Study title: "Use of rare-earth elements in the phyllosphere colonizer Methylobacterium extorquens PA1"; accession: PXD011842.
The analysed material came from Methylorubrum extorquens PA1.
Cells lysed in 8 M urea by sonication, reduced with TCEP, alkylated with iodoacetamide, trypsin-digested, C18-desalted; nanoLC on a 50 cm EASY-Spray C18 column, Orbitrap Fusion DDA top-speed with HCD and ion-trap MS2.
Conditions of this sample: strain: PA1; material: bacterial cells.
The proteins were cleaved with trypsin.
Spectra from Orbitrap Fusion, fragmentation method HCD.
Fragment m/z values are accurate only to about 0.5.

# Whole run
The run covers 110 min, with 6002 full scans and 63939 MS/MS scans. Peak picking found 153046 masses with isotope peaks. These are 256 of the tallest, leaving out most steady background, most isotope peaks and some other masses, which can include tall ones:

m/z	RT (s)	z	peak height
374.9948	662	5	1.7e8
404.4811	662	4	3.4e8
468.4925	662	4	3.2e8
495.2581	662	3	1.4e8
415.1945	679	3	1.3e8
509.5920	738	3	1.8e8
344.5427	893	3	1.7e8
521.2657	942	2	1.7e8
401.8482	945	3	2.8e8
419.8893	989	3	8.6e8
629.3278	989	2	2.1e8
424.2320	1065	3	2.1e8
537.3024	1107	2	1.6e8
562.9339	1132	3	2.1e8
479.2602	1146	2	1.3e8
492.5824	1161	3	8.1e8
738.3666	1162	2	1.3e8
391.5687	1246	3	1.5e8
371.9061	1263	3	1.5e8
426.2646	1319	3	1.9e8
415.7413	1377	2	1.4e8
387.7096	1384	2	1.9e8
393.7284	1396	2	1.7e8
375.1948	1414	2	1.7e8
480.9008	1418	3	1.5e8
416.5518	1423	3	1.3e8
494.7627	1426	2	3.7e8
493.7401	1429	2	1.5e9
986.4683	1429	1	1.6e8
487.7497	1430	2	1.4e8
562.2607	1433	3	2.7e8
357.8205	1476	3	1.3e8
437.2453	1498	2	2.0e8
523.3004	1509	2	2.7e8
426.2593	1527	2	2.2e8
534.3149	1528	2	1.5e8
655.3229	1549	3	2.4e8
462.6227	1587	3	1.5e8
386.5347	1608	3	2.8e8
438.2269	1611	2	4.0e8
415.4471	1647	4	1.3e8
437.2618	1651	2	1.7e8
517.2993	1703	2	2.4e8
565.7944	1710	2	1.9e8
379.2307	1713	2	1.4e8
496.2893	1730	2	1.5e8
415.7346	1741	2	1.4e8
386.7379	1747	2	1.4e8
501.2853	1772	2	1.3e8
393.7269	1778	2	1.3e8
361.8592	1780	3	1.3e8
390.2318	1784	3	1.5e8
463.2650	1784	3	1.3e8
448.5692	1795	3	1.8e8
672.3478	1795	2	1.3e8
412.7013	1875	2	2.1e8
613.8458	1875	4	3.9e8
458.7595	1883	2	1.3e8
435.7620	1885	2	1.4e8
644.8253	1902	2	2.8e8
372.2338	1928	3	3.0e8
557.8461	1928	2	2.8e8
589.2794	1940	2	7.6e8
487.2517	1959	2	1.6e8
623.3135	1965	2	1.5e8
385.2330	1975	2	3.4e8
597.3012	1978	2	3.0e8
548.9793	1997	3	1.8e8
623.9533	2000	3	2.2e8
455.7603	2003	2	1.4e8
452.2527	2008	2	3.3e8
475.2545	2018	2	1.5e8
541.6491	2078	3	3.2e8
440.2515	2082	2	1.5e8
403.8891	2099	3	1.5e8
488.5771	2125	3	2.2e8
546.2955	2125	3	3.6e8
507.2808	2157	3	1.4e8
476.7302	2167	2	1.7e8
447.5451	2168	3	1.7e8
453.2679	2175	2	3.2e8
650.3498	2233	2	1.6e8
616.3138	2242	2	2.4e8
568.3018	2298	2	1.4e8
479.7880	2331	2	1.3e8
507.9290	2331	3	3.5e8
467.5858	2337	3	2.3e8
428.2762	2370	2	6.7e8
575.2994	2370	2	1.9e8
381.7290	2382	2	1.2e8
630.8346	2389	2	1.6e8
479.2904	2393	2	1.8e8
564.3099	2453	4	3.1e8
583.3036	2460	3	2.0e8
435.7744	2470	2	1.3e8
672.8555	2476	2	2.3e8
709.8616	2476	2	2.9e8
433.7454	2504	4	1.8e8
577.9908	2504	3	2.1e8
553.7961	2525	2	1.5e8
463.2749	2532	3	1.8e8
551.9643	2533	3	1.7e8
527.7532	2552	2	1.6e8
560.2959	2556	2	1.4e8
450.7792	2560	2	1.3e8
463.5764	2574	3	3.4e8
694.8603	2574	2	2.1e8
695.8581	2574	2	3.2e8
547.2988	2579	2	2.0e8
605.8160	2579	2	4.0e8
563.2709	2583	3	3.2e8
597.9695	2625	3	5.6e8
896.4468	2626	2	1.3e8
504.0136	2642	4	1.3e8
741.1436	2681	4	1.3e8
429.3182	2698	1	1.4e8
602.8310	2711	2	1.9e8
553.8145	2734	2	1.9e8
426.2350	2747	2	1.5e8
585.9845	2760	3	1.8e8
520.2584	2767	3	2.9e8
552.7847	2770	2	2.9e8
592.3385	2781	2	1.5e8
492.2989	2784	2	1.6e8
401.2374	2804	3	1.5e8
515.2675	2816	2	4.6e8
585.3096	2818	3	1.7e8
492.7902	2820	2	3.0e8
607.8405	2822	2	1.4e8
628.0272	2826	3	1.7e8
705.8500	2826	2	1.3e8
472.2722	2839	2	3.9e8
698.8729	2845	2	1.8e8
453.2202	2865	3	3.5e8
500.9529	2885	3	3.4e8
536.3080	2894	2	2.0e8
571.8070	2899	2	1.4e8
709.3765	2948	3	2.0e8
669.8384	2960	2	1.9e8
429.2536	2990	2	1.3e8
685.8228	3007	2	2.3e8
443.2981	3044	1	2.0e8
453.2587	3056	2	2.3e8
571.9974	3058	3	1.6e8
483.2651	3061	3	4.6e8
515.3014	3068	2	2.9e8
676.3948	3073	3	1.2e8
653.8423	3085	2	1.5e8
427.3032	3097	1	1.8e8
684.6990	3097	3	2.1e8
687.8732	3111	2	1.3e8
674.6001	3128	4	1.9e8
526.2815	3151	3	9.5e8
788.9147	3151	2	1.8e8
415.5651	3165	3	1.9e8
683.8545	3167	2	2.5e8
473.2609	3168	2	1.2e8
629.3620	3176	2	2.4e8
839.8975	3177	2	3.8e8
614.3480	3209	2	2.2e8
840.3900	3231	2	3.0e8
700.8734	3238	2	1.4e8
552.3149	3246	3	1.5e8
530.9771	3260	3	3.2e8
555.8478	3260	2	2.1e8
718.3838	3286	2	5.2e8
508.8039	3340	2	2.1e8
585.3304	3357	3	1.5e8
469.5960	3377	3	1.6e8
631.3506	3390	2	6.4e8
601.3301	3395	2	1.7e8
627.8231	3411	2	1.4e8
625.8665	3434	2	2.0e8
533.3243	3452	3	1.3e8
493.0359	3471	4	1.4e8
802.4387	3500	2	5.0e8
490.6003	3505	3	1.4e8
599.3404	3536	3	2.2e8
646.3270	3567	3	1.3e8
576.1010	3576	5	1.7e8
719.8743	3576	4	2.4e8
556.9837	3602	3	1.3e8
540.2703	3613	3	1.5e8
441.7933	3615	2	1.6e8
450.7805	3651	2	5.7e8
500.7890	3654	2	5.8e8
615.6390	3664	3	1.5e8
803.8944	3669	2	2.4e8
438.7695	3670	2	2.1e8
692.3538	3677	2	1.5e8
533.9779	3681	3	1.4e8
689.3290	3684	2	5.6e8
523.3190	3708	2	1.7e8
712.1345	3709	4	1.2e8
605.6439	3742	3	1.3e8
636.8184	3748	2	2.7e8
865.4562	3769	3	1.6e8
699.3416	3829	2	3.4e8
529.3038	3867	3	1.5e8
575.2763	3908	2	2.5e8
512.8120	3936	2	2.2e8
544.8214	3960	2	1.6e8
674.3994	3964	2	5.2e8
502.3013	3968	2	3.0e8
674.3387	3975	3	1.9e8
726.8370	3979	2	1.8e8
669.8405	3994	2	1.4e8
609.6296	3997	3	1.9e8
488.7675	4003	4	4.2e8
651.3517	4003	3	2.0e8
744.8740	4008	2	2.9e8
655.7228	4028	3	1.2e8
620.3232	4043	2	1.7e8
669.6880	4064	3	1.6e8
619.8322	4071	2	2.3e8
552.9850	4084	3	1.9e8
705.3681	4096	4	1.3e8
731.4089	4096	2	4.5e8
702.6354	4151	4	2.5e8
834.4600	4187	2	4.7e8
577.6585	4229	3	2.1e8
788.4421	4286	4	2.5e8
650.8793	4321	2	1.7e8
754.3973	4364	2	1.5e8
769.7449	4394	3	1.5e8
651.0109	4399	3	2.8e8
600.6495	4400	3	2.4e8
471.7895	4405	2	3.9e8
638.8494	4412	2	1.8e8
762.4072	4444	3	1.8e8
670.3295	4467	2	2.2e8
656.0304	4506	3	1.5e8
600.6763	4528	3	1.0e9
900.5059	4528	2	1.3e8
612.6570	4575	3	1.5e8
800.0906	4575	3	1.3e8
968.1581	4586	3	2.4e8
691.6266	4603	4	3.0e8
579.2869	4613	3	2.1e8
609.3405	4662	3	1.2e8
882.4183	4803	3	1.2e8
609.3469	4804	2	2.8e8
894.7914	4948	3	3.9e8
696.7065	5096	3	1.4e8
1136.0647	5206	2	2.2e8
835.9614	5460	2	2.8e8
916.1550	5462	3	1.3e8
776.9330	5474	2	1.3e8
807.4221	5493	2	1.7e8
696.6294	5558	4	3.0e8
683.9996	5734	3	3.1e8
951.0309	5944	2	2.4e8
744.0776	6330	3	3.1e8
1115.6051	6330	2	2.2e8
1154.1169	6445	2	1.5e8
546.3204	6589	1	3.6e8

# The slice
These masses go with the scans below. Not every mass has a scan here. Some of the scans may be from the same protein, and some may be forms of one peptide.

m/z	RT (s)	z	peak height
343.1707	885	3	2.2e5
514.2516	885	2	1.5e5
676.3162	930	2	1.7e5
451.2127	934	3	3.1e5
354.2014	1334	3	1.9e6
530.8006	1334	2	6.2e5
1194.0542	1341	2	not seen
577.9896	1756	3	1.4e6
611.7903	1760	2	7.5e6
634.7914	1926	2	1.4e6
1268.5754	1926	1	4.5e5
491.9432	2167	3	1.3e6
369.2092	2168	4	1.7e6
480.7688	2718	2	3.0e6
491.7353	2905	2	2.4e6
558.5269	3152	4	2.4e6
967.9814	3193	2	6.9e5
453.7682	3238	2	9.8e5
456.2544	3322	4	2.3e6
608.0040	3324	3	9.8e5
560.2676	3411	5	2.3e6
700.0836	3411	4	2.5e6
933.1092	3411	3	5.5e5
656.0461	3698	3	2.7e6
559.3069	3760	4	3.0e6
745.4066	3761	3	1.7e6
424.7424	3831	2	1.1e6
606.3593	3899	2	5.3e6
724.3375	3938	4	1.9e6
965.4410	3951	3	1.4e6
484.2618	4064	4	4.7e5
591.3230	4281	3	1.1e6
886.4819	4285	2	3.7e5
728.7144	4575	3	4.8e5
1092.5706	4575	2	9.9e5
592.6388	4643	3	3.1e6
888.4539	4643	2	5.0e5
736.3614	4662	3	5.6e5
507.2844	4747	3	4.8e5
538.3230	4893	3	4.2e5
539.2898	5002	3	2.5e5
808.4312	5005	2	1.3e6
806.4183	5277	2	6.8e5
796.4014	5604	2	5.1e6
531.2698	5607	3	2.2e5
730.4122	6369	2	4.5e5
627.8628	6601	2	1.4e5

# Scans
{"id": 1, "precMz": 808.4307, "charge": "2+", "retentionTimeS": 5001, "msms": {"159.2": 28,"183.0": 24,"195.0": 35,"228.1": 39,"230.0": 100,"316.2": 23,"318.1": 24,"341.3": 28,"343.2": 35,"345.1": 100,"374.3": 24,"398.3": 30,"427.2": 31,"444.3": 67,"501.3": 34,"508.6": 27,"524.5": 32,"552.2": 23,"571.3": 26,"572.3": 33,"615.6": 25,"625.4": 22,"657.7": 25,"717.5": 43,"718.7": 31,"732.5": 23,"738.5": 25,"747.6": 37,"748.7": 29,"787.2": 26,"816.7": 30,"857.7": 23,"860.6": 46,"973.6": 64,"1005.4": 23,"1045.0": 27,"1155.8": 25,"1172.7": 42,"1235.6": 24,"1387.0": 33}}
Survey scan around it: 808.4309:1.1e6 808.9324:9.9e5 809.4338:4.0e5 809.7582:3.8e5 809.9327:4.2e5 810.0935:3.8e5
Hits:
1) TQDVQALIETELAGK | very strong
From: Polysaccharide export protein (KEC54_19015, A0AAX3WAX0, Methylorubrum extorquens)
Fragment ions: 230.0 is b2, 345.1 is b3, 444.3 is b4, 973.6 is y9, 860.6 is y8, 1172.7 is y11, 747.6 is y7, 1387.0 is y13, 572.3 is b5, 427.2 is b4-17, 738.5 is b7-18, 1155.8 is y11-17, 374.3 is y7(2+), 625.4 is b6-18

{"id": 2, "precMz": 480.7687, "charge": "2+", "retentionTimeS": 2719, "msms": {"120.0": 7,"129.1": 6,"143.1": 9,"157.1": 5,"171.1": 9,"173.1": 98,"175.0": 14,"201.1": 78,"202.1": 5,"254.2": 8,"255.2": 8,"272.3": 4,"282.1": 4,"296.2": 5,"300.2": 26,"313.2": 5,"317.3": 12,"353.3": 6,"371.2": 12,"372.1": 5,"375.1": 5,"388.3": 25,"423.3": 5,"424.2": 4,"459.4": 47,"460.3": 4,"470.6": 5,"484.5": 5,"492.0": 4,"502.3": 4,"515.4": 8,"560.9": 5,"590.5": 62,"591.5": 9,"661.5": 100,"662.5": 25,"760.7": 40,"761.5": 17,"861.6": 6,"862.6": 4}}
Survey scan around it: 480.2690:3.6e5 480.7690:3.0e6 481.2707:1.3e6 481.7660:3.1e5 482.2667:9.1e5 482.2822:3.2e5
Hits:
1) SLVAMAAAAR | very strong
From: Pyridoxamine 5'-phosphate oxidase-related FMN-binding (Mchl_1401, B7KR77, Methylorubrum extorquens)
Fragment ions: 661.5 is y7, 173.1 is a2, 201.1 is b2, 590.5 is y6, 459.4 is y5, 760.7 is y8, 300.2 is b3, 388.3 is y4, 662.5 is y7 M+1, 761.5 is y8 M+1, 175.0 is y1, 317.3 is y3, 371.2 is b4, 591.5 is y6 M+1, 353.3 is b4-18, 484.5 is b5-18, 157.1 is y1-18, 282.1 is b3-18, 502.3 is b5, 272.3 is a3, 460.3 is y5 M+1

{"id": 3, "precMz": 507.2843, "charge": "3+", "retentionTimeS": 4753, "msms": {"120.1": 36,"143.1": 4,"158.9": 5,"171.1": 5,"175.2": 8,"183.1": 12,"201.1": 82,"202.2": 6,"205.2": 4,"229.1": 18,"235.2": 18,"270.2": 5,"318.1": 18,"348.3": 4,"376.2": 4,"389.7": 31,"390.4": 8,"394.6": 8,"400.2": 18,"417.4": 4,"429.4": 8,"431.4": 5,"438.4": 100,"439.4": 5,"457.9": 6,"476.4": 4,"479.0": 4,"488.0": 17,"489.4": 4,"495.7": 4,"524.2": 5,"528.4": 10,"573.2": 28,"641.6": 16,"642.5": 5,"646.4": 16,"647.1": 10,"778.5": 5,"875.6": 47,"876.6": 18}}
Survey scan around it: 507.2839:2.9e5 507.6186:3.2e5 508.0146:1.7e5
Hits:
1) DLFGIVPHLQPGAR | very strong
From: Bifunctional cobalt-precorrin-7 (C(5))-methyltransferase/cobalt-precorrin-6B (C(15))-methyltransferase (KEC54_05920, A0AAX3WM54, Methylorubrum extorquens)
Fragment ions: 438.4 is y8(2+), 201.1 is a2, 875.6 is y8, 120.1 is imm F, 389.7 is y7(2+), 573.2 is y11(2+), 876.6 is y8 M+1, 229.1 is b2, 400.2 is y4, 488.0 is y9(2+) or b9-18(2+), 646.4 is y12(2+), 641.6 is y6, 528.4 is y5, 175.2 is y1, 642.5 is y6 M+1, 778.5 is y7, 348.3 is a3, 376.2 is b3

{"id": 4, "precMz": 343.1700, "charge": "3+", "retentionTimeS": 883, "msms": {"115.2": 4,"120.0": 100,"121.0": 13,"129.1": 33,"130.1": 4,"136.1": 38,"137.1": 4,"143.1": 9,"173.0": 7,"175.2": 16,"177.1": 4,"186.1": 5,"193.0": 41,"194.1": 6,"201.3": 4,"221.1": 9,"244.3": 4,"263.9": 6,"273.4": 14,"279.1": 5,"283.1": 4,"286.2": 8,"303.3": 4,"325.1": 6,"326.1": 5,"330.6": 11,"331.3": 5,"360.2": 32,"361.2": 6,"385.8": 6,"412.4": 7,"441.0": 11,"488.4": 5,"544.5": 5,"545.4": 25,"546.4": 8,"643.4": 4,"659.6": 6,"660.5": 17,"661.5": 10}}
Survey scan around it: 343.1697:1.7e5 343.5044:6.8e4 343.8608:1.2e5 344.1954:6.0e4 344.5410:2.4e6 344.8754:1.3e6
Hits:
1) FGYDGKGQR | very strong
From: N5-carboxyaminoimidazole ribonucleotide synthase (purK, A0AAX3WKE8, Methylorubrum extorquens)
Fragment ions: 120.0 is imm F, 136.1 is imm Y, 360.2 is y3, 545.4 is y5, 660.5 is y6, 175.2 is y1, 273.4 is y5(2+), 330.6 is y6(2+), 441.0 is y8(2+), 661.5 is y6 M+1, 221.1 is y6(3+), 286.2 is y2-17, 546.4 is y5 M+1, 412.4 is y7(2+), 361.2 is y3 M+1, 488.4 is y4, 303.3 is y2

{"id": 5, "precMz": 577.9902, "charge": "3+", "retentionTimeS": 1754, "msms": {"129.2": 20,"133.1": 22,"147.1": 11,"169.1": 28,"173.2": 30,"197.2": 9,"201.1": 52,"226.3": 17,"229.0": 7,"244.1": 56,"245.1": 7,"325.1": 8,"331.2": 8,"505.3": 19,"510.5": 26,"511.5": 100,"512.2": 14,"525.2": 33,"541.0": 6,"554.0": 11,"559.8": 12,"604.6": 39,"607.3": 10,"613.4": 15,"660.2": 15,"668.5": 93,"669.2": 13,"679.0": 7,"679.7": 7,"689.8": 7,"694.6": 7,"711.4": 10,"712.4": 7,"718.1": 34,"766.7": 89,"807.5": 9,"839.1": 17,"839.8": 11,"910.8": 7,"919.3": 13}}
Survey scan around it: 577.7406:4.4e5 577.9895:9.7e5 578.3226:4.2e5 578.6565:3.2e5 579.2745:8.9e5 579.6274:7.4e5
Hits:
1) TVPVQTSPARPSAAPPR | strong
From: FAD-dependent monooxygenase (KEC54_21995, A0AAX3WEY8, Methylorubrum extorquens)
Fragment ions: 511.5 is y5 or y15(3+), 668.5 is y13(2+), 766.7 is y15(2+), 201.1 is b2, 604.6 is y12(2+), 718.1 is y14(2+), 525.2 is b5, 173.2 is a2, 510.5 is y10(2+) or b10-18(2+), 554.0 is y11(2+)

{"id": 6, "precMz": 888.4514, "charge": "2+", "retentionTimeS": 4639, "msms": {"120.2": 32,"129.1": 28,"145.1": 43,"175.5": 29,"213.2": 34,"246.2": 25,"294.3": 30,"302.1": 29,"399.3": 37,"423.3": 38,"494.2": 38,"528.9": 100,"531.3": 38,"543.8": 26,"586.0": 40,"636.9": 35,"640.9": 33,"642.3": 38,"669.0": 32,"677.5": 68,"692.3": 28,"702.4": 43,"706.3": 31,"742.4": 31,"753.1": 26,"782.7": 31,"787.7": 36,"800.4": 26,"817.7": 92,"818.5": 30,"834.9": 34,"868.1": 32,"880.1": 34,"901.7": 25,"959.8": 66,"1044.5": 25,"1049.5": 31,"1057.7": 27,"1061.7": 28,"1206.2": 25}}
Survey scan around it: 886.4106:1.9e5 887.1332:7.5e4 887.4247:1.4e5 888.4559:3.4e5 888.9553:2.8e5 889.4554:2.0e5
Hits:
1) MIREGDDPAALLAEFK | strong
From: N5-carboxyaminoimidazole ribonucleotide synthase (purK, A0AAX3WKE8, Methylorubrum extorquens)
Fragment ions: 528.9 is b10(2+) or y10-18(2+), 677.5 is b13(2+), 959.8 is y9, 702.4 is b6, 423.3 is y3, 494.2 is y4, 120.2 is imm F, 294.3 is y2, 129.1 is y1-18, 1057.7 is y10-17, 800.4 is b7-17

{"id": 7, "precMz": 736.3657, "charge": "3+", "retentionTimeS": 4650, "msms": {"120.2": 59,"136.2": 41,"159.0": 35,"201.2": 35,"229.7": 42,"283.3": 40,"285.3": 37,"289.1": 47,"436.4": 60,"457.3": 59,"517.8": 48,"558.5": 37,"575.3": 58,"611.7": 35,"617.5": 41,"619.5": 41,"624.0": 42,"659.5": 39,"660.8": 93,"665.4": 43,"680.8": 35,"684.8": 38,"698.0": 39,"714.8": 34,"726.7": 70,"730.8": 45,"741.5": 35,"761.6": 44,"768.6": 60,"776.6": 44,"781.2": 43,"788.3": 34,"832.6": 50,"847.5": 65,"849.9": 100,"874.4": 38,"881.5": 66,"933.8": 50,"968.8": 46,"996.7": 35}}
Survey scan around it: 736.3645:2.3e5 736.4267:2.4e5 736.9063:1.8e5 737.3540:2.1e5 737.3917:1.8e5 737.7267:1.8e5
Hits: no peptide assigned

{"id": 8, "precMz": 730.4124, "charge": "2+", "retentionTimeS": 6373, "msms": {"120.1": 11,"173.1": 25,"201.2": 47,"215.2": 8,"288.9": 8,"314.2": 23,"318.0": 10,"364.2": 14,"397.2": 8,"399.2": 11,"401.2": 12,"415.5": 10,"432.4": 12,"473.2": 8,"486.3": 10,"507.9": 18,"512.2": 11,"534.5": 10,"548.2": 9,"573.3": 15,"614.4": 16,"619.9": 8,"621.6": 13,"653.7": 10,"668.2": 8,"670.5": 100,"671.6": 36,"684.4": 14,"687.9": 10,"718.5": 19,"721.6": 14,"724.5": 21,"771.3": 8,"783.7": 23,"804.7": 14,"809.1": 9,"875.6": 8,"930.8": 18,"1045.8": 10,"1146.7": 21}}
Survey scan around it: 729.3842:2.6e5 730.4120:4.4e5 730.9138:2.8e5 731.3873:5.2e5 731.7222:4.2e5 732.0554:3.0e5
Hits:
1) SLLTDFLPVDALR | very strong
From: FAD-dependent monooxygenase (KEC54_21995, A0AAX3WEY8, Methylorubrum extorquens)
Fragment ions: 670.5 is y6, 201.2 is b2, 671.6 is y6 M+1, 173.1 is a2, 783.7 is y7, 314.2 is b3, 1146.7 is y10, 930.8 is y8, 573.3 is y5, 721.6 is p-18(2+), 120.1 is imm F, 512.2 is b5-18, 415.5 is b4, 1045.8 is y9, 397.2 is b4-18

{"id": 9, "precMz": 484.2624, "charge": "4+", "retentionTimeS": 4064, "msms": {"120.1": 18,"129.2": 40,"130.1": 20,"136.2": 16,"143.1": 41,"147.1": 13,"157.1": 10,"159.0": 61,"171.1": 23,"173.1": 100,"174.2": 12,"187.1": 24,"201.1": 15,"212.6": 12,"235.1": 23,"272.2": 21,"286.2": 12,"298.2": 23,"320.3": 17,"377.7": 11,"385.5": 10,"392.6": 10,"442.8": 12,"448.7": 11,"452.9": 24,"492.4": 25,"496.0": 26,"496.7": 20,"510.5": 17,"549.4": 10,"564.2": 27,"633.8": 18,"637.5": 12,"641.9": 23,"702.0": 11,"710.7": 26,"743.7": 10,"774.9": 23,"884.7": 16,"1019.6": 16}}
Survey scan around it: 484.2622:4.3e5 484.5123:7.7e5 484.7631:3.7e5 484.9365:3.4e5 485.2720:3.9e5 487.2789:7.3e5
Hits: unassigned

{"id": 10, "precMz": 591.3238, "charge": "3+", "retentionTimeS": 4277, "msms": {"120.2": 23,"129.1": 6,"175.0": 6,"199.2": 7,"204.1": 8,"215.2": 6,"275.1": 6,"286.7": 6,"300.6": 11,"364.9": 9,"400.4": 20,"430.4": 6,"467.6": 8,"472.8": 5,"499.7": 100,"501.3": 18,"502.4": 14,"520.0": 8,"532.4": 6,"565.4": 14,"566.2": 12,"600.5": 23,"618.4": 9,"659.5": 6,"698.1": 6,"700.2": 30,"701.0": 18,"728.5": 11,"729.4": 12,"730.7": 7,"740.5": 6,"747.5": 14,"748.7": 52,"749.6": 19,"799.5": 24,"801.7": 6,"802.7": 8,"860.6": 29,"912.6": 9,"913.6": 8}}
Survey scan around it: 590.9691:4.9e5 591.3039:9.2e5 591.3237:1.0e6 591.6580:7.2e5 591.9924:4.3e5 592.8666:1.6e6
Compared with scan 1, the neutral mass is about 156.10 Da heavier. Shared peaks include scan 1's y7 and y8. Moved by the same mass: scan 1's b3 to 501.3 (b4 here), b4 to 600.5 (b5 here), b5 to 728.5 (b6 here).
Hits:
1) RTQDVQALIETELAGK | very strong
From: Polysaccharide export protein (KEC54_19015, A0AAX3WAX0, Methylorubrum extorquens)
Fragment ions: 860.6 is y8, 799.5 is b7, 600.5 is b5, 400.4 is b7(2+), 501.3 is b4, 747.5 is y7, 729.4 is y7-18, 728.5 is b6, 618.4 is y6, 912.6 is b8, 364.9 is b6(2+), 204.1 is y2, 275.1 is y3, 740.5 is b13-18(2+)

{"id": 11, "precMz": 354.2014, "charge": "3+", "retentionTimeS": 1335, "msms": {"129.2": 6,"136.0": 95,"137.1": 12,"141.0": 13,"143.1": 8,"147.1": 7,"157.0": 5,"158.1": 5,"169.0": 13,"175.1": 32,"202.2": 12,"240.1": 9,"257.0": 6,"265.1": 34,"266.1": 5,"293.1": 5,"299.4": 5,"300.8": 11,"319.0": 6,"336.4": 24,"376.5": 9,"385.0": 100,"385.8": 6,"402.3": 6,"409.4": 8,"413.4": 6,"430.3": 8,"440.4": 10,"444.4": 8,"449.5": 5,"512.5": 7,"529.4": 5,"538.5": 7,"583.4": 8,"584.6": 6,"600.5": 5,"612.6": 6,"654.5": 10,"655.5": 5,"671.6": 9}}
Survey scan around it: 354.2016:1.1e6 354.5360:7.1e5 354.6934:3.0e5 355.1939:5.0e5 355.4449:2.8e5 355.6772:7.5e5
Hits:
1) YEPAAVVRR | very strong
From: Polysaccharide export protein (KEC54_19015, A0AAX3WAX0, Methylorubrum extorquens)
Fragment ions: 385.0 is y7(2+), 136.0 is imm Y, 265.1 is a2 or y4(2+), 175.1 is y1, 336.4 is y6(2+), 300.8 is y5(2+), 654.5 is y6-17, 440.4 is y8-18(2+), 671.6 is y6, 583.4 is y5-17, 430.3 is y3, 413.4 is y3-17, 529.4 is y4, 449.5 is y8(2+), 293.1 is b2, 655.5 is y6-17 M+1, 600.5 is y5

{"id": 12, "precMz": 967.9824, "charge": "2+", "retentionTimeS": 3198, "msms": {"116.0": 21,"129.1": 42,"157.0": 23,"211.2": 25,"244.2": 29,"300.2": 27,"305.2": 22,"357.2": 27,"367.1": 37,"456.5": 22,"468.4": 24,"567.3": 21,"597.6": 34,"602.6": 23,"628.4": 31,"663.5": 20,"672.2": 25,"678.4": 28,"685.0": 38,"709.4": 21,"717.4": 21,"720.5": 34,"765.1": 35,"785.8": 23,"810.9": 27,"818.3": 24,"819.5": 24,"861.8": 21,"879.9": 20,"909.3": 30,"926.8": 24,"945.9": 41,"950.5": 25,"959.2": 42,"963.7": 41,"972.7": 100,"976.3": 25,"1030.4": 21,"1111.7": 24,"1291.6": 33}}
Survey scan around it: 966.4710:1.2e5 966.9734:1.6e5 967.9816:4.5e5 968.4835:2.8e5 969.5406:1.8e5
Hits:
1) AALTGETTKVPADLAESSSS | strong
From: Uncharacterized protein (KEC54_13825, A0A2N9AIG1, Methylorubrum extorquens)
Fragment ions: 972.7 is b10, 959.2 is p-18(2+), 963.7 is y10, 685.0 is b14(2+), 367.1 is y4, 720.5 is b15(2+), 1291.6 is y13, 628.4 is b13(2+), 357.2 is b4, 567.3 is y6, 717.4 is a8

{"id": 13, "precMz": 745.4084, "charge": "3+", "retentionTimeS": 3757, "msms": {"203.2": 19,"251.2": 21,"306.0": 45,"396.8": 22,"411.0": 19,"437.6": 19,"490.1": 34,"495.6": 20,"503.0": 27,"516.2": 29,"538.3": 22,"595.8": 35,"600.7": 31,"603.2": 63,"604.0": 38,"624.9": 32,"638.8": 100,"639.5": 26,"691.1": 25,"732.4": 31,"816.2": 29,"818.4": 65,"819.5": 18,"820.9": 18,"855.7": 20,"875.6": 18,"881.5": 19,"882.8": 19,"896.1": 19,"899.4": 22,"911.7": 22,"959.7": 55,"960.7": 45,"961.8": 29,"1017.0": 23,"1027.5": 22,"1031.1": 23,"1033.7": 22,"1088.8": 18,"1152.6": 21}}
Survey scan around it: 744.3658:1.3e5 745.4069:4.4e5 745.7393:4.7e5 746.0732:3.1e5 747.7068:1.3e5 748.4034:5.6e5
Hits:
1) RRPAEPLPASEAPFDAIGLAR | strong
From: Pyridoxamine 5'-phosphate oxidase-related FMN-binding (Mchl_1401, B7KR77, Methylorubrum extorquens)
Fragment ions: 638.8 is b12(2+), 818.4 is b15(2+), 603.2 is b11(2+), 959.7 is y9, 306.0 is b5(2+), 600.7 is y6, 516.2 is y10(2+), 411.0 is b7(2+), 820.9 is b7

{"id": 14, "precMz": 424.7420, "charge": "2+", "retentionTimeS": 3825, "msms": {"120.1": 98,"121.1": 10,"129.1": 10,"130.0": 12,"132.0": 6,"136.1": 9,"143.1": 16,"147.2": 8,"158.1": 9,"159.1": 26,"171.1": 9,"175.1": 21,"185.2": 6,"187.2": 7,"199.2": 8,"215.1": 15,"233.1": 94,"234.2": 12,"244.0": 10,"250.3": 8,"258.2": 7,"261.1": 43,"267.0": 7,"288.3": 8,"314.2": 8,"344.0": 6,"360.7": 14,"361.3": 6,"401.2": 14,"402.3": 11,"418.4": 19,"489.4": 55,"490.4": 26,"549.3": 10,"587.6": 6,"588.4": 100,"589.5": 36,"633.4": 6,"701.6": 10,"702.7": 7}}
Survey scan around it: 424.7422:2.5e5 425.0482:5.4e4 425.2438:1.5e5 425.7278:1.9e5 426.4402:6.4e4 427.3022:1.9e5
Hits:
1) FLVAWGR | strong
From: DUF218 domain-containing protein (TK0001_2916, A0A2N9AQB0, Methylorubrum extorquens)
Fragment ions: 588.4 is y5, 233.1 is a2, 489.4 is y4, 261.1 is b2, 589.5 is y5 M+1, 159.1 is imm W, 175.1 is y1, 418.4 is y3, 701.6 is y6, 158.1 is y1-17

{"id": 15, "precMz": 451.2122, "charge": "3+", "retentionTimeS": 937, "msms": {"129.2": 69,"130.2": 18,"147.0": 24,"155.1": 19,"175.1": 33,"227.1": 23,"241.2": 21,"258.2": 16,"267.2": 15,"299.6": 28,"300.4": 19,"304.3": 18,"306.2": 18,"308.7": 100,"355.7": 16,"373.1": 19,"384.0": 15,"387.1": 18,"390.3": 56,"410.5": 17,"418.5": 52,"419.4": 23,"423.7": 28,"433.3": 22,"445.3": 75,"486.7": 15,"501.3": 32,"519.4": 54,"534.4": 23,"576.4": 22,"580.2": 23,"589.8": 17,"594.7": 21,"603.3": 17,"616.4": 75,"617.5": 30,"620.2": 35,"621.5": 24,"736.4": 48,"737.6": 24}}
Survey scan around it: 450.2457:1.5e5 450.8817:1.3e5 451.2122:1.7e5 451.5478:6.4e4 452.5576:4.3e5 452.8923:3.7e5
Hits:
1) TRFESDPEQSR | very strong
From: DUF218 domain-containing protein (TK0001_2916, A0A2N9AQB0, Methylorubrum extorquens)
Fragment ions: 308.7 is y5(2+), 445.3 is p-18(3+), 616.4 is y5, 390.3 is y3, 519.4 is y4, 736.4 is b6, 175.1 is y1, 617.5 is y5 M+1, 737.6 is b6 M+1, 621.5 is b5, 534.4 is b4, 258.2 is b2

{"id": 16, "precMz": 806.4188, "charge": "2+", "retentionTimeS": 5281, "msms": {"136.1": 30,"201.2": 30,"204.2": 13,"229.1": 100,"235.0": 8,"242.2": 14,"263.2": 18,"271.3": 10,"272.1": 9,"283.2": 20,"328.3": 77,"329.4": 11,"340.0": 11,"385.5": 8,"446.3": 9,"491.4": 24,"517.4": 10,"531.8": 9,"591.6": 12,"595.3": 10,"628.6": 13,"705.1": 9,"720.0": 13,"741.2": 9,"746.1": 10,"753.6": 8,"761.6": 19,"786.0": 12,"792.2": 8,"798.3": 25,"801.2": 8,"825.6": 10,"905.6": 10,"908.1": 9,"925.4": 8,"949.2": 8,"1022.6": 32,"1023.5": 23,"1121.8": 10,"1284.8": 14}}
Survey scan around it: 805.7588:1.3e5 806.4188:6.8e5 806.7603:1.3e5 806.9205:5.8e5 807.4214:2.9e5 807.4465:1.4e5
Hits:
1) DLVYVSSSPFAELGK | very strong
From: Polysaccharide export protein (KEC54_19015, A0AAX3WAX0, Methylorubrum extorquens)
Fragment ions: 229.1 is b2, 328.3 is b3, 1022.6 is y10, 136.1 is imm Y, 201.2 is a2, 491.4 is b4, 1023.5 is y10 M+1, 761.6 is y7, 1284.8 is y12, 204.2 is y2, 1121.8 is y11, 517.4 is y5, 446.3 is y4

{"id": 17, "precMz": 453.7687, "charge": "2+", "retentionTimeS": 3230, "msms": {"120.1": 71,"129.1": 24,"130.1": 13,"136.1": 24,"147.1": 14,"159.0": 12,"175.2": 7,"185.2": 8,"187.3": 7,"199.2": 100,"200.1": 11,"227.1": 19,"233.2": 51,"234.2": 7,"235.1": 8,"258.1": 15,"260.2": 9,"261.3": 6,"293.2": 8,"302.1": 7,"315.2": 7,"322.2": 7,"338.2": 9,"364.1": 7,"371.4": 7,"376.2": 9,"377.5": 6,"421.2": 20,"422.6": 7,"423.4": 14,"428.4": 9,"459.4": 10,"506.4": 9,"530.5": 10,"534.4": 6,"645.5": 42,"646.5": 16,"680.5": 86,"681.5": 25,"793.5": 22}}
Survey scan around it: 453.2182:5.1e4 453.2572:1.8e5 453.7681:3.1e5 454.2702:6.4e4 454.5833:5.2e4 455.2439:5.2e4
Hits:
1) LLGAEYLK | very strong
From: DUF218 domain-containing protein (TK0001_2916, A0A2N9AQB0, Methylorubrum extorquens)
Fragment ions: 199.2 is a2, 680.5 is y6, 681.5 is y6 M+1, 136.1 is imm Y, 129.1 is y1-18, 793.5 is y7, 227.1 is b2, 423.4 is y3, 147.1 is y1, 260.2 is y2, 534.4 is y4-18

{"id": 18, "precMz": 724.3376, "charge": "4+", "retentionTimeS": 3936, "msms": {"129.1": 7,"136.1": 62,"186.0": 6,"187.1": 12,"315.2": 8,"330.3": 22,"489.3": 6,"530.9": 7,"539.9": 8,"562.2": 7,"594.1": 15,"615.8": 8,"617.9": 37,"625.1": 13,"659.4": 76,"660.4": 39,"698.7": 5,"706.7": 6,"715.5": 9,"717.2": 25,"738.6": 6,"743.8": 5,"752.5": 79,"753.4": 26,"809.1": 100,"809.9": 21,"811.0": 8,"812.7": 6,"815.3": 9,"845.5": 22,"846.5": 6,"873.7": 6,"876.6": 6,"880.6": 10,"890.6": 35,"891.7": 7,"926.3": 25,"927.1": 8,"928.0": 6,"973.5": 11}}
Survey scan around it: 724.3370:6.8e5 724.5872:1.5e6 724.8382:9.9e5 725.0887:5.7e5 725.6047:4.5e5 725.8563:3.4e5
Hits:
1) GAVEHMNADHADALALYAAGAGEPGSGWR | very strong
From: Pyridoxamine 5'-phosphate oxidase-related FMN-binding (Mchl_1401, B7KR77, Methylorubrum extorquens)
Fragment ions: 809.1 is b16(2+), 752.5 is b15(2+), 659.4 is y6, 136.1 is imm Y, 660.4 is y6 M+1, 617.9 is b18(3+), 890.6 is b17(2+), 717.2 is b14(2+), 926.3 is b18(2+), 330.3 is y6(2+), 845.5 is y8, 594.1 is b17(3+), 625.1 is b12(2+), 973.5 is y10, 815.3 is y17-18(2+), 539.9 is b16(3+), 562.2 is y5, 129.1 is b2, 846.5 is y8 M+1

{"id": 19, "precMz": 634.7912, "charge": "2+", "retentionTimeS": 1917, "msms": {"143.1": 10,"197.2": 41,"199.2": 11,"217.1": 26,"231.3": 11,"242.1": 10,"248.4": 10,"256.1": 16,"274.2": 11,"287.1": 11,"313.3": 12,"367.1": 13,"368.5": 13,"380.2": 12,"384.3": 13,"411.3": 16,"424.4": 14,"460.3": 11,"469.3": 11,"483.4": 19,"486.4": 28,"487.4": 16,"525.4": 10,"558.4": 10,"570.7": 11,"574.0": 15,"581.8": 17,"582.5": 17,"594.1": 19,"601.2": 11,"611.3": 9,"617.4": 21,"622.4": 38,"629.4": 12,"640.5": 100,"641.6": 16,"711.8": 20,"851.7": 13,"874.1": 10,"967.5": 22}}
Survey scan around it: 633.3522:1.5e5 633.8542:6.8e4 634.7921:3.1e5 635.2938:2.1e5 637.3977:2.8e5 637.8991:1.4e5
Hits:
1) AGSAAEAAPGPDGPT | very strong
From: Pyridoxamine 5'-phosphate oxidase-related FMN-binding (Mchl_1401, B7KR77, Methylorubrum extorquens)
Fragment ions: 640.5 is y7, 622.4 is y7-18, 486.4 is y5, 641.6 is y7 M+1, 487.4 is b6, 629.4 is b8, 274.2 is y3, 469.3 is b6-18, 199.2 is y2-18 or b3-17, 558.4 is b7, 525.4 is y6-18

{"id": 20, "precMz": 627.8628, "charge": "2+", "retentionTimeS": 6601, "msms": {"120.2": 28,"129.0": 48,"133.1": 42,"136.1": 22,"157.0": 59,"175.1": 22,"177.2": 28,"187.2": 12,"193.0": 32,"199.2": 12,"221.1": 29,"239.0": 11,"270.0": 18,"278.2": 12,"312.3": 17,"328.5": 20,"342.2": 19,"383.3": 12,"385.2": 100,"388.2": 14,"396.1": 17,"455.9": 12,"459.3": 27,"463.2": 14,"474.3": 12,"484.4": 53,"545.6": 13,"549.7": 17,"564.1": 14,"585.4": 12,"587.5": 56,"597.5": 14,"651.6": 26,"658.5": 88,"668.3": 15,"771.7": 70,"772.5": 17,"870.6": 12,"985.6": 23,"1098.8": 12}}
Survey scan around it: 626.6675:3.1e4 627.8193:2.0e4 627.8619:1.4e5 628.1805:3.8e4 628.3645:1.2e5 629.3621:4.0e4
Hits:
1) (carb)-LLDVIAQAGGVR | strong
From: Polysaccharide export protein (KEC54_19015, A0AAX3WAX0, Methylorubrum extorquens)
Fragment ions: 385.2 is b3, 658.5 is y7, 771.7 is y8, 157.0 is b1, 587.5 is y6, 484.4 is b4, 129.0 is a1, 459.3 is y5, 985.6 is y10, 175.1 is y1, 668.3 is b6, 597.5 is b5, 388.2 is y4, 870.6 is y9, 1098.8 is y11

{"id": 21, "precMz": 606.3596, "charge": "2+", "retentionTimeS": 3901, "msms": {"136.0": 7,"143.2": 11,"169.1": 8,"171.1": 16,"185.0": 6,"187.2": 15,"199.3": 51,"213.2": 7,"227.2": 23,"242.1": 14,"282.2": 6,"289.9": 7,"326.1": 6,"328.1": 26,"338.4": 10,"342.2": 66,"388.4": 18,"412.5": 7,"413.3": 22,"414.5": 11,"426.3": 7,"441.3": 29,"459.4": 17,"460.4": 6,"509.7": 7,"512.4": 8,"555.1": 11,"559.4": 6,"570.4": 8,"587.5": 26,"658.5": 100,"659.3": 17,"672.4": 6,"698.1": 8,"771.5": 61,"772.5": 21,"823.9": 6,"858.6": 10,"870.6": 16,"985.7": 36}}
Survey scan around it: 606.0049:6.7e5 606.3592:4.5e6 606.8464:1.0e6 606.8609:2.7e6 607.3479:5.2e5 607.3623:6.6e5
Against scan 20, the neutral mass is about 43.01 Da lighter. Shared peaks include that scan's y4, y5, y6, y7, y8, y9 and y10. Shifted by that mass: that scan's b3 to 342.2, b4 to 441.3.
Hits:
1) LLDVIAQAGGVR | very strong
From: Polysaccharide export protein (KEC54_19015, A0AAX3WAX0, Methylorubrum extorquens)
Fragment ions: 658.5 is y7, 342.2 is b3, 771.5 is y8, 199.3 is a2, 985.7 is y10, 441.3 is b4, 587.5 is y6, 227.2 is b2, 413.3 is a4, 772.5 is y8 M+1, 388.4 is y4, 459.4 is y5, 659.3 is y7 M+1, 870.6 is y9, 570.4 is y6-17, 460.4 is y5 M+1

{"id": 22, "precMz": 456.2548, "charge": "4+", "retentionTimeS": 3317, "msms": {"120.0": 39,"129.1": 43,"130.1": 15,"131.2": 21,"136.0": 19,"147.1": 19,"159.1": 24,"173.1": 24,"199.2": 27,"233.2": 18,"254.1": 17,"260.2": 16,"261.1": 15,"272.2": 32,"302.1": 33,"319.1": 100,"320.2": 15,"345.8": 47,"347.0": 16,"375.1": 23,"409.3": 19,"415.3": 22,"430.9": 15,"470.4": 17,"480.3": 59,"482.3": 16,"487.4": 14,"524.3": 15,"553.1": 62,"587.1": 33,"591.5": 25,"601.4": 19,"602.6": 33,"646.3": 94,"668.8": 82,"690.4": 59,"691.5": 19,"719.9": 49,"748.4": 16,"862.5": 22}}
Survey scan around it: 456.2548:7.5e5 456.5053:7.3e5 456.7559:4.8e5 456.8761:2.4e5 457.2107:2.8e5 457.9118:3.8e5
Hits:
1) ASLLFSVGGKGDPLAHPR | very strong
From: Pyridoxamine 5'-phosphate oxidase-related FMN-binding (Mchl_1401, B7KR77, Methylorubrum extorquens)
Fragment ions: 646.3 is y13(2+), 553.1 is y11(2+), 480.3 is y4, 690.4 is y6, 345.8 is y6(2+), 120.0 is imm F, 602.6 is y12(2+), 272.2 is y2 or b3, 159.1 is b2, 862.5 is y8, 131.2 is a2, 691.5 is y6 M+1, 601.4 is b6-18, 409.3 is y3, 254.1 is b3-18 or y2-18, 524.3 is y10(2+)

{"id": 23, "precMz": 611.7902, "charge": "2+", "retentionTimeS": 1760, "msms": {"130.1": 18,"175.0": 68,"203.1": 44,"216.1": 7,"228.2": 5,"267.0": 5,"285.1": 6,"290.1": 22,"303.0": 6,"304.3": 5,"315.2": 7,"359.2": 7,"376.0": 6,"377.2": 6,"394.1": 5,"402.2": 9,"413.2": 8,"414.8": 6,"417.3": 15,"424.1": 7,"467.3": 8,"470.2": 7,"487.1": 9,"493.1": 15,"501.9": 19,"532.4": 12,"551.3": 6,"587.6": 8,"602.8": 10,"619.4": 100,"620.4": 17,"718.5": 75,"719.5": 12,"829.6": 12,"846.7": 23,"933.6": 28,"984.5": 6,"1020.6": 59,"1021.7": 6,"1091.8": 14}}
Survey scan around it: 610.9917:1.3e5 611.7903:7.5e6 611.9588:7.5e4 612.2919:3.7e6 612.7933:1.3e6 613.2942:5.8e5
Hits:
1) MASSQVSDIER | very strong
From: Uncharacterized protein (BK022_08680, A0A1S1P6T7, Methylorubrum extorquens)
Fragment ions: 619.4 is y5, 718.5 is y6, 175.0 is y1 or a2, 1020.6 is y9, 203.1 is b2, 933.6 is y8, 846.7 is y7, 290.1 is b3, 501.9 is y9-18(2+), 620.4 is y5 M+1, 417.3 is y3, 1091.8 is y10, 719.5 is y6 M+1, 532.4 is y4, 829.6 is y7-17, 602.8 is p-18(2+), 487.1 is b5-18, 467.3 is y8(2+), 359.2 is b4-18, 424.1 is y7(2+), 1021.7 is y9 M+1, 414.8 is y7-18(2+), 304.3 is y2

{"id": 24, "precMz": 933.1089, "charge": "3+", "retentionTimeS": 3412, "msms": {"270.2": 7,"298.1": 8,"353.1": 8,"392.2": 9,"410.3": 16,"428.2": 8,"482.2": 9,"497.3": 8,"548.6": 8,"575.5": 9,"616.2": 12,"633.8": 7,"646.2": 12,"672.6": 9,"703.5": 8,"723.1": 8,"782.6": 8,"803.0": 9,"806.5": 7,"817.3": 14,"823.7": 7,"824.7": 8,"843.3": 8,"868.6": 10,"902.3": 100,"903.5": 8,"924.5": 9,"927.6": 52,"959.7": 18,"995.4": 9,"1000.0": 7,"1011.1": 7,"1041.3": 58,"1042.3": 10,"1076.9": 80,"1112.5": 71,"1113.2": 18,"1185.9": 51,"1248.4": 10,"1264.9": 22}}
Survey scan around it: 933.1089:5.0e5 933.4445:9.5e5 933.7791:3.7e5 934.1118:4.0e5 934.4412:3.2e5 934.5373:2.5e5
Hits:
1) GPDGTFAAYDPC(cam)ANEHRDHILALTR | strong
From: N5-carboxyaminoimidazole ribonucleotide synthase (purK, A0AAX3WKE8, Methylorubrum extorquens)
Fragment ions: 902.3 is y15(2+), 1076.9 is y18(2+), 1112.5 is y19(2+), 1041.3 is y17(2+), 1185.9 is y20(2+), 1264.9 is y22(2+), 959.7 is y16(2+), 1113.2 is b20(2+), 410.3 is b5-18, 646.2 is b7, 995.4 is b10, 428.2 is b5, 824.7 is y21(3+), 806.5 is y7-17, 823.7 is y7, 270.2 is b3

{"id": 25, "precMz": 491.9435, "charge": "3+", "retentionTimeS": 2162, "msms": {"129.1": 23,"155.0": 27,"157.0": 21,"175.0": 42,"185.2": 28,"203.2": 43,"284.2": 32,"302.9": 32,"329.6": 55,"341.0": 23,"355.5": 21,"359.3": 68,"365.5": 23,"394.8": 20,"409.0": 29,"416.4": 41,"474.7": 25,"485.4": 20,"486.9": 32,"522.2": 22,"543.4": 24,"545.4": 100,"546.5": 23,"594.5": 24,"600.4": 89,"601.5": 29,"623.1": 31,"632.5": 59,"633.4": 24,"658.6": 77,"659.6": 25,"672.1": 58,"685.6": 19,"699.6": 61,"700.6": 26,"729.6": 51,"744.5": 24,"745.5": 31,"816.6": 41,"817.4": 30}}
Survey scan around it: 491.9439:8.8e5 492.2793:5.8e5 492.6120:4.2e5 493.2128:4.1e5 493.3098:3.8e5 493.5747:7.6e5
Hits:
1) MTRDQLAIELKR | very strong
From: Uncharacterized protein (BK022_08680, A0A1S1P6T7, Methylorubrum extorquens)
Fragment ions: 545.4 is y4, 658.6 is y5, 632.5 is b5, 672.1 is y11(2+), 729.6 is y6, 816.6 is b7, 416.4 is y3, 745.5 is b6, 409.0 is b7(2+), 659.6 is y5 M+1, 543.4 is y9(2+), 633.4 is b5 M+1, 365.5 is y6(2+), 546.5 is y4 M+1

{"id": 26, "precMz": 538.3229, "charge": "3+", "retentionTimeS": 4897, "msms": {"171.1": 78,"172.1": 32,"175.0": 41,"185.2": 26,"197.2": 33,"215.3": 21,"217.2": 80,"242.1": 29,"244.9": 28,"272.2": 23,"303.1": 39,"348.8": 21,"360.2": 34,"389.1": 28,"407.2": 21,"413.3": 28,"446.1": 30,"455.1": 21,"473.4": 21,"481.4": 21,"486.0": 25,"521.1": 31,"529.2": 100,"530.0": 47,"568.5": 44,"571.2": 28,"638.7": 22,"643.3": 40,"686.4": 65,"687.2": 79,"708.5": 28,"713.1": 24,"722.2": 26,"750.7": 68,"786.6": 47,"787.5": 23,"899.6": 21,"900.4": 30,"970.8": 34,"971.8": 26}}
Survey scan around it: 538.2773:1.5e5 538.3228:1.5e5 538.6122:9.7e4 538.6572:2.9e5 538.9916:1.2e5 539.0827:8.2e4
Hits:
1) LGASGSAVALAWLLKR | very strong
From: Aldo/keto reductase (KEC54_26815, A0AAX3WEL7, Methylorubrum extorquens)
Fragment ions: 529.2 is y4, 171.1 is b2, 750.7 is y15(2+), 686.4 is y13(2+), 786.6 is y6, 530.0 is y4 M+1, 175.0 is y1, 643.3 is b8 or y12(2+), 303.1 is y2, 970.8 is y8, 242.1 is b3, 571.2 is y10(2+), 722.2 is y14(2+), 971.8 is y8 M+1, 486.0 is y8(2+), 713.1 is y14-18(2+), 787.5 is y6 M+1, 455.1 is b6-18, 473.4 is b6, 899.6 is y7, 348.8 is b9-18(2+)

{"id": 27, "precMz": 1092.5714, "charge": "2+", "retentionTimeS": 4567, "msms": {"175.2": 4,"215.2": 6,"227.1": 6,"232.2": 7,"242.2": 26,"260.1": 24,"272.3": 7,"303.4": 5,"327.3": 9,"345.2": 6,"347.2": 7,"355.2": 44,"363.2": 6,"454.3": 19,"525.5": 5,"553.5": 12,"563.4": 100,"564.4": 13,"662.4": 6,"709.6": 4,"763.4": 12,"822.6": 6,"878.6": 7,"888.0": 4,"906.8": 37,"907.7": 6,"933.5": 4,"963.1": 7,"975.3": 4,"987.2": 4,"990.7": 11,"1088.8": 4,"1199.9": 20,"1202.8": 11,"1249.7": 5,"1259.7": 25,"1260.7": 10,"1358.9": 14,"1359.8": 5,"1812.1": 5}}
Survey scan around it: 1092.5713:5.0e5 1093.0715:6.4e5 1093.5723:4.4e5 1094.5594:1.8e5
Hits:
1) SATIPEQVVGPDGGITVPYAGR | very strong
From: a variant or close relative of Polysaccharide export protein (KEC54_19015, A0AAX3WAX0, Methylorubrum extorquens)
Fragment ions: 563.4 is y5, 355.2 is b4-18, 906.8 is y18(2+), 242.2 is b3-18, 1259.7 is y13, 260.1 is b3, 1358.9 is y14, 564.4 is y5 M+1, 763.4 is y7, 553.5 is y11(2+), 990.7 is y10, 1202.8 is y12, 1260.7 is y13 M+1, 963.1 is y19(2+), 662.4 is y6, 215.2 is y2-17, 345.2 is a4, 303.4 is y3, 1812.1 is y18, 1359.8 is y14 M+1, 175.2 is y1, 1088.8 is y11-17, 933.5 is y9, 709.6 is b7-18

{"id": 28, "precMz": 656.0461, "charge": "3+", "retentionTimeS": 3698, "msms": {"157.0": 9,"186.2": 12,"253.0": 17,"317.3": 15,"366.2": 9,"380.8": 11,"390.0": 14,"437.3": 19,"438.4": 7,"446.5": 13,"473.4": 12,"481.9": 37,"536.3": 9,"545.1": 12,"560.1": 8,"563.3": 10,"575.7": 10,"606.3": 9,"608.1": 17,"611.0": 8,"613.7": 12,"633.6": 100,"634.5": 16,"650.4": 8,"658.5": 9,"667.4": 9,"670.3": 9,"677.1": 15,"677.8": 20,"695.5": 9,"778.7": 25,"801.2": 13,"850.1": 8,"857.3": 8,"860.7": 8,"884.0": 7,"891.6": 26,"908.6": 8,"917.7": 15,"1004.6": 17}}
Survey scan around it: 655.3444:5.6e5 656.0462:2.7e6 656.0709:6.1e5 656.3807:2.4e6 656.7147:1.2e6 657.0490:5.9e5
Hits:
1) LRPNSPLLASGQVPVVYR | strong
From: Polysaccharide export protein (KEC54_19015, A0AAX3WAX0, Methylorubrum extorquens)
Fragment ions: 633.6 is y5, 481.9 is b9(2+), 891.6 is b8, 778.7 is b7, 437.3 is y3, 1004.6 is y9, 634.5 is y5 M+1, 317.3 is y5(2+), 917.7 is y8, 390.0 is b7(2+), 446.5 is b8(2+), 545.1 is b11-18(2+), 667.4 is b13(2+), 658.5 is b13-18(2+), 536.3 is y4, 860.7 is y7, 650.4 is p-18(3+), 438.4 is y3 M+1

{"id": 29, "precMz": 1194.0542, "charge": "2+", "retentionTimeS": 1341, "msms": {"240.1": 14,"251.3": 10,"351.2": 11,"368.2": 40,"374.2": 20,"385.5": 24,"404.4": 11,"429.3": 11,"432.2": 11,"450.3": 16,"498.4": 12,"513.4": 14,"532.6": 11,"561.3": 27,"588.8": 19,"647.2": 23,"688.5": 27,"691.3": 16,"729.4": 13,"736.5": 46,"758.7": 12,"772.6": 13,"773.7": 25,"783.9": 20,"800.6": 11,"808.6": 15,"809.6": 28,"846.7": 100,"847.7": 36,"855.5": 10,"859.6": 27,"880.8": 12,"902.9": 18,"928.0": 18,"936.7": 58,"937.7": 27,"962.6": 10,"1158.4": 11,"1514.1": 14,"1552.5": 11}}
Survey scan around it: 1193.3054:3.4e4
Hits: no confident match

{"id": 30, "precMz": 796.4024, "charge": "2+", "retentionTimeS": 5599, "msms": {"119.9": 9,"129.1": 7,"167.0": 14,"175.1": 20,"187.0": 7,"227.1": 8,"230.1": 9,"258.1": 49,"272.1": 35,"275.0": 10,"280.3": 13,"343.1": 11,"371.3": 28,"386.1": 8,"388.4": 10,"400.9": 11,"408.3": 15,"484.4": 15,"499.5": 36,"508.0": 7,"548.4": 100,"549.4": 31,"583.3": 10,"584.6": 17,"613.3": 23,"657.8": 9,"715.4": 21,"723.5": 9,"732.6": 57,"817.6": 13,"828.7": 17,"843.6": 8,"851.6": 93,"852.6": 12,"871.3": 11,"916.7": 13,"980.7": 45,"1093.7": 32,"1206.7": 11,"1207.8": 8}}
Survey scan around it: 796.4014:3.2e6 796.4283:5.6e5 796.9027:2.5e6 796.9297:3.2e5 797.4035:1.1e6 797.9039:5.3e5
Hits:
1) GAPC(cam)ILEGFVPFER | very strong
From: N5-carboxyaminoimidazole ribonucleotide synthase (purK, A0AAX3WKE8, Methylorubrum extorquens)
Fragment ions: 548.4 is y4, 851.6 is y7, 732.6 is y12(2+), 980.7 is y8, 499.5 is b5, 1093.7 is y9, 549.4 is y4 M+1, 175.1 is y1, 852.6 is y7 M+1, 1206.7 is y10, 723.5 is b7-18 or y12-18(2+), 1207.8 is y10 M+1, 386.1 is b4, 129.1 is b2

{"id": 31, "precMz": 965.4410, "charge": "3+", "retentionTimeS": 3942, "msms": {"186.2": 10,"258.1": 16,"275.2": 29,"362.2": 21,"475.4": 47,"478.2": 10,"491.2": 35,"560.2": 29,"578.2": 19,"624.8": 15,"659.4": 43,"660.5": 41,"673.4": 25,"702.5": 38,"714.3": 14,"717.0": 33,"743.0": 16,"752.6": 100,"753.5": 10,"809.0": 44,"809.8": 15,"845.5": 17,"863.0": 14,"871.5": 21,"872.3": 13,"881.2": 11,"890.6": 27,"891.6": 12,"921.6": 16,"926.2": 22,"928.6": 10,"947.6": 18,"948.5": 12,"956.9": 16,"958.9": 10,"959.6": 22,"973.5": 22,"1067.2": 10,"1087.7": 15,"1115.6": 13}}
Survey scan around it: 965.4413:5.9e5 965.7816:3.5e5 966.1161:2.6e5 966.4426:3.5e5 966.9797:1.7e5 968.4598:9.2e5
The same neutral mass as scan 18, at another charge and at about the same time. Shared peaks include scan 18's b14(2+), b15(2+), b16(2+), b17(2+), b18(2+), y6, y8 and y10.
Hits:
1) GAVEHMNADHADALALYAAGAGEPGSGWR | strong
From: Pyridoxamine 5'-phosphate oxidase-related FMN-binding (Mchl_1401, B7KR77, Methylorubrum extorquens)
Fragment ions: 752.6 is b15(2+), 809.0 is b16(2+), 659.4 is y6, 717.0 is b14(2+), 890.6 is b17(2+), 973.5 is y10, 959.6 is p-18(3+), 926.2 is b18(2+), 845.5 is y8, 624.8 is b12(2+), 1115.6 is y12

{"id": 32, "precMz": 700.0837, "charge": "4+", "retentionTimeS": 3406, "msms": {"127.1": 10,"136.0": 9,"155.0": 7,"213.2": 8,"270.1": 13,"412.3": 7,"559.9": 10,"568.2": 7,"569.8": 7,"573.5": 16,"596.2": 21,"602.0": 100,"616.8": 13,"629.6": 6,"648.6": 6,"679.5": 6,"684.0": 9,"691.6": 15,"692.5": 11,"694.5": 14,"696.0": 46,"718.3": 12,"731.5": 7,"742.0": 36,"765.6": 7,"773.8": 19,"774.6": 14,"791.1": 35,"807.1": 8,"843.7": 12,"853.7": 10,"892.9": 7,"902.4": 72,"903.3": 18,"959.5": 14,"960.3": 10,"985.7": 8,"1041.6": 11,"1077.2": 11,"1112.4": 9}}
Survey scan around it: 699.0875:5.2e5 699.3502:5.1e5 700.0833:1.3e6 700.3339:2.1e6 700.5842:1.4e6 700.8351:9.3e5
The same neutral mass as scan 24, at another charge and at about the same time. The peaks in common include that scan's b3, y15(2+), y16(2+) and y19(2+).
Hits:
1) GPDGTFAAYDPC(cam)ANEHRDHILALTR | very strong
From: N5-carboxyaminoimidazole ribonucleotide synthase (purK, A0AAX3WKE8, Methylorubrum extorquens)
Fragment ions: 602.0 is y15(3+), 902.4 is y15(2+), 696.0 is p-18(4+), 742.0 is y19(3+), 791.1 is y20(3+), 773.8 is y13(2+), 573.5 is y5, 959.5 is y16(2+), 694.5 is y17(3+), 270.1 is b3, 718.3 is y18(3+), 127.1 is a2, 853.7 is y14(2+), 136.0 is imm Y, 1112.4 is y19(2+), 412.3 is y7(2+), 892.9 is y15-18(2+), 155.0 is b2

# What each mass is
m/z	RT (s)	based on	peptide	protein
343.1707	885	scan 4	FGYDGKGQR	purK
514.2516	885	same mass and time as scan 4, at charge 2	FGYDGKGQR	purK
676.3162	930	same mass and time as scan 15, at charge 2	TRFESDPEQSR	DUF218 domain-containing protein (A0A2N9AQB0)
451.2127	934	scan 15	TRFESDPEQSR	DUF218 domain-containing protein (A0A2N9AQB0)
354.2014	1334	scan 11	YEPAAVVRR	Polysaccharide export protein (A0AAX3WAX0)
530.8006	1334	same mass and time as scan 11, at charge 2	YEPAAVVRR	Polysaccharide export protein (A0AAX3WAX0)
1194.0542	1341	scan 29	no label	-
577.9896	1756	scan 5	TVPVQTSPARPSAAPPR	FAD-dependent monooxygenase (A0AAX3WEY8)
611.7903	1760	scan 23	MASSQVSDIER	Uncharacterized protein (A0A1S1P6T7)
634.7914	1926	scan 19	AGSAAEAAPGPDGPT	Pyridoxamine 5'-phosphate oxidase-related FMN-binding (B7KR77)
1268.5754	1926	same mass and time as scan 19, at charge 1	AGSAAEAAPGPDGPT	Pyridoxamine 5'-phosphate oxidase-related FMN-binding (B7KR77)
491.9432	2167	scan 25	MTRDQLAIELKR	Uncharacterized protein (A0A1S1P6T7)
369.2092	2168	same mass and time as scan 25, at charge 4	MTRDQLAIELKR	Uncharacterized protein (A0A1S1P6T7)
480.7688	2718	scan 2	SLVAMAAAAR	Pyridoxamine 5'-phosphate oxidase-related FMN-binding (B7KR77)
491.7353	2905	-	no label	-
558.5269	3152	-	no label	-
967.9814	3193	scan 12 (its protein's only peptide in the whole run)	AALTGETTKVPADLAESSSS	Uncharacterized protein (A0A2N9AIG1) (rests on one peptide)
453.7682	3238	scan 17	LLGAEYLK	DUF218 domain-containing protein (A0A2N9AQB0)
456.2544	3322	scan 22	ASLLFSVGGKGDPLAHPR	Pyridoxamine 5'-phosphate oxidase-related FMN-binding (B7KR77)
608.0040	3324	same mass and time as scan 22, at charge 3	ASLLFSVGGKGDPLAHPR	Pyridoxamine 5'-phosphate oxidase-related FMN-binding (B7KR77)
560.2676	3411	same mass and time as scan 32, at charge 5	GPDGTFAAYDPC(cam)ANEHRDHILALTR	purK
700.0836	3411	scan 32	GPDGTFAAYDPC(cam)ANEHRDHILALTR	purK
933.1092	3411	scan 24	GPDGTFAAYDPC(cam)ANEHRDHILALTR	purK
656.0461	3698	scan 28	LRPNSPLLASGQVPVVYR	Polysaccharide export protein (A0AAX3WAX0)
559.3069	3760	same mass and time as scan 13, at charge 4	RRPAEPLPASEAPFDAIGLAR	Pyridoxamine 5'-phosphate oxidase-related FMN-binding (B7KR77)
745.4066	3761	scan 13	RRPAEPLPASEAPFDAIGLAR	Pyridoxamine 5'-phosphate oxidase-related FMN-binding (B7KR77)
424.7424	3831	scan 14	FLVAWGR	DUF218 domain-containing protein (A0A2N9AQB0)
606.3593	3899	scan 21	LLDVIAQAGGVR	Polysaccharide export protein (A0AAX3WAX0)
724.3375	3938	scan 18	GAVEHMNADHADALALYAAGAGEPGSGWR	Pyridoxamine 5'-phosphate oxidase-related FMN-binding (B7KR77)
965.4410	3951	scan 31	GAVEHMNADHADALALYAAGAGEPGSGWR	Pyridoxamine 5'-phosphate oxidase-related FMN-binding (B7KR77)
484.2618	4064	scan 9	no label	-
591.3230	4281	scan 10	RTQDVQALIETELAGK	Polysaccharide export protein (A0AAX3WAX0)
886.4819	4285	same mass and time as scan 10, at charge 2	RTQDVQALIETELAGK	Polysaccharide export protein (A0AAX3WAX0)
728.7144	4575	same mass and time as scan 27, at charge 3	SATIPEQVVGPDGGITVPYAGR	a variant or close relative of Polysaccharide export protein (A0AAX3WAX0)
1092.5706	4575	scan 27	SATIPEQVVGPDGGITVPYAGR	a variant or close relative of Polysaccharide export protein (A0AAX3WAX0)
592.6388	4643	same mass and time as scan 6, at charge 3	MIREGDDPAALLAEFK	purK
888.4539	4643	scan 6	MIREGDDPAALLAEFK	purK
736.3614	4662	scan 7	no label	-
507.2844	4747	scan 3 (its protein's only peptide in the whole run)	DLFGIVPHLQPGAR	Bifunctional cobalt-precorrin-7 (C(5))-methyltransferase/cobalt-precorrin-6B (C(15))-methyltransferase (A0AAX3WM54) (rests on one peptide)
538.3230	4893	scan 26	LGASGSAVALAWLLKR	Aldo/keto reductase (A0AAX3WEL7)
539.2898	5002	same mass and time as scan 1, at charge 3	TQDVQALIETELAGK	Polysaccharide export protein (A0AAX3WAX0)
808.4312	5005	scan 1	TQDVQALIETELAGK	Polysaccharide export protein (A0AAX3WAX0)
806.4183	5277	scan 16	DLVYVSSSPFAELGK	Polysaccharide export protein (A0AAX3WAX0)
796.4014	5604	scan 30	GAPC(cam)ILEGFVPFER	purK
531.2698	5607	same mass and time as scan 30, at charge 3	GAPC(cam)ILEGFVPFER	purK
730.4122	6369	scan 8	SLLTDFLPVDALR	FAD-dependent monooxygenase (A0AAX3WEY8)
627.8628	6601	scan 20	(carb)-LLDVIAQAGGVR	Polysaccharide export protein (A0AAX3WAX0)

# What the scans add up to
- Scans 1, 10, 11, 16, 20, 21, 27 and 28: 7 peptides of Polysaccharide export protein (KEC54_19015, A0AAX3WAX0, Methylorubrum extorquens) or of its close relatives.
- Scans 2, 13, 18, 19, 22 and 31: 5 peptides of Pyridoxamine 5'-phosphate oxidase-related FMN-binding (Mchl_1401, B7KR77, Methylorubrum extorquens). These scans cover residues 13-33, 89-106, 184-212 and 247-271 of its 271 residues.
- Scans 4, 6, 24, 30 and 32: 4 peptides of N5-carboxyaminoimidazole ribonucleotide synthase (purK, A0AAX3WKE8, Methylorubrum extorquens). These scans cover residues 156-194 and 203-227 of its 370 residues.
- Scans 5 and 8: 2 peptides of FAD-dependent monooxygenase (KEC54_21995, A0AAX3WEY8, Methylorubrum extorquens). These scans cover residues 2-18 and 366-378 of its 411 residues.
- Scans 14, 15 and 17: 3 peptides of DUF218 domain-containing protein (TK0001_2916, A0A2N9AQB0, Methylorubrum extorquens). These scans cover residues 235-260 of its 283 residues.
- Scans 23 and 25: 2 peptides of Uncharacterized protein (BK022_08680, A0A1S1P6T7, Methylorubrum extorquens). These scans cover residues 1-23 of its 59 residues.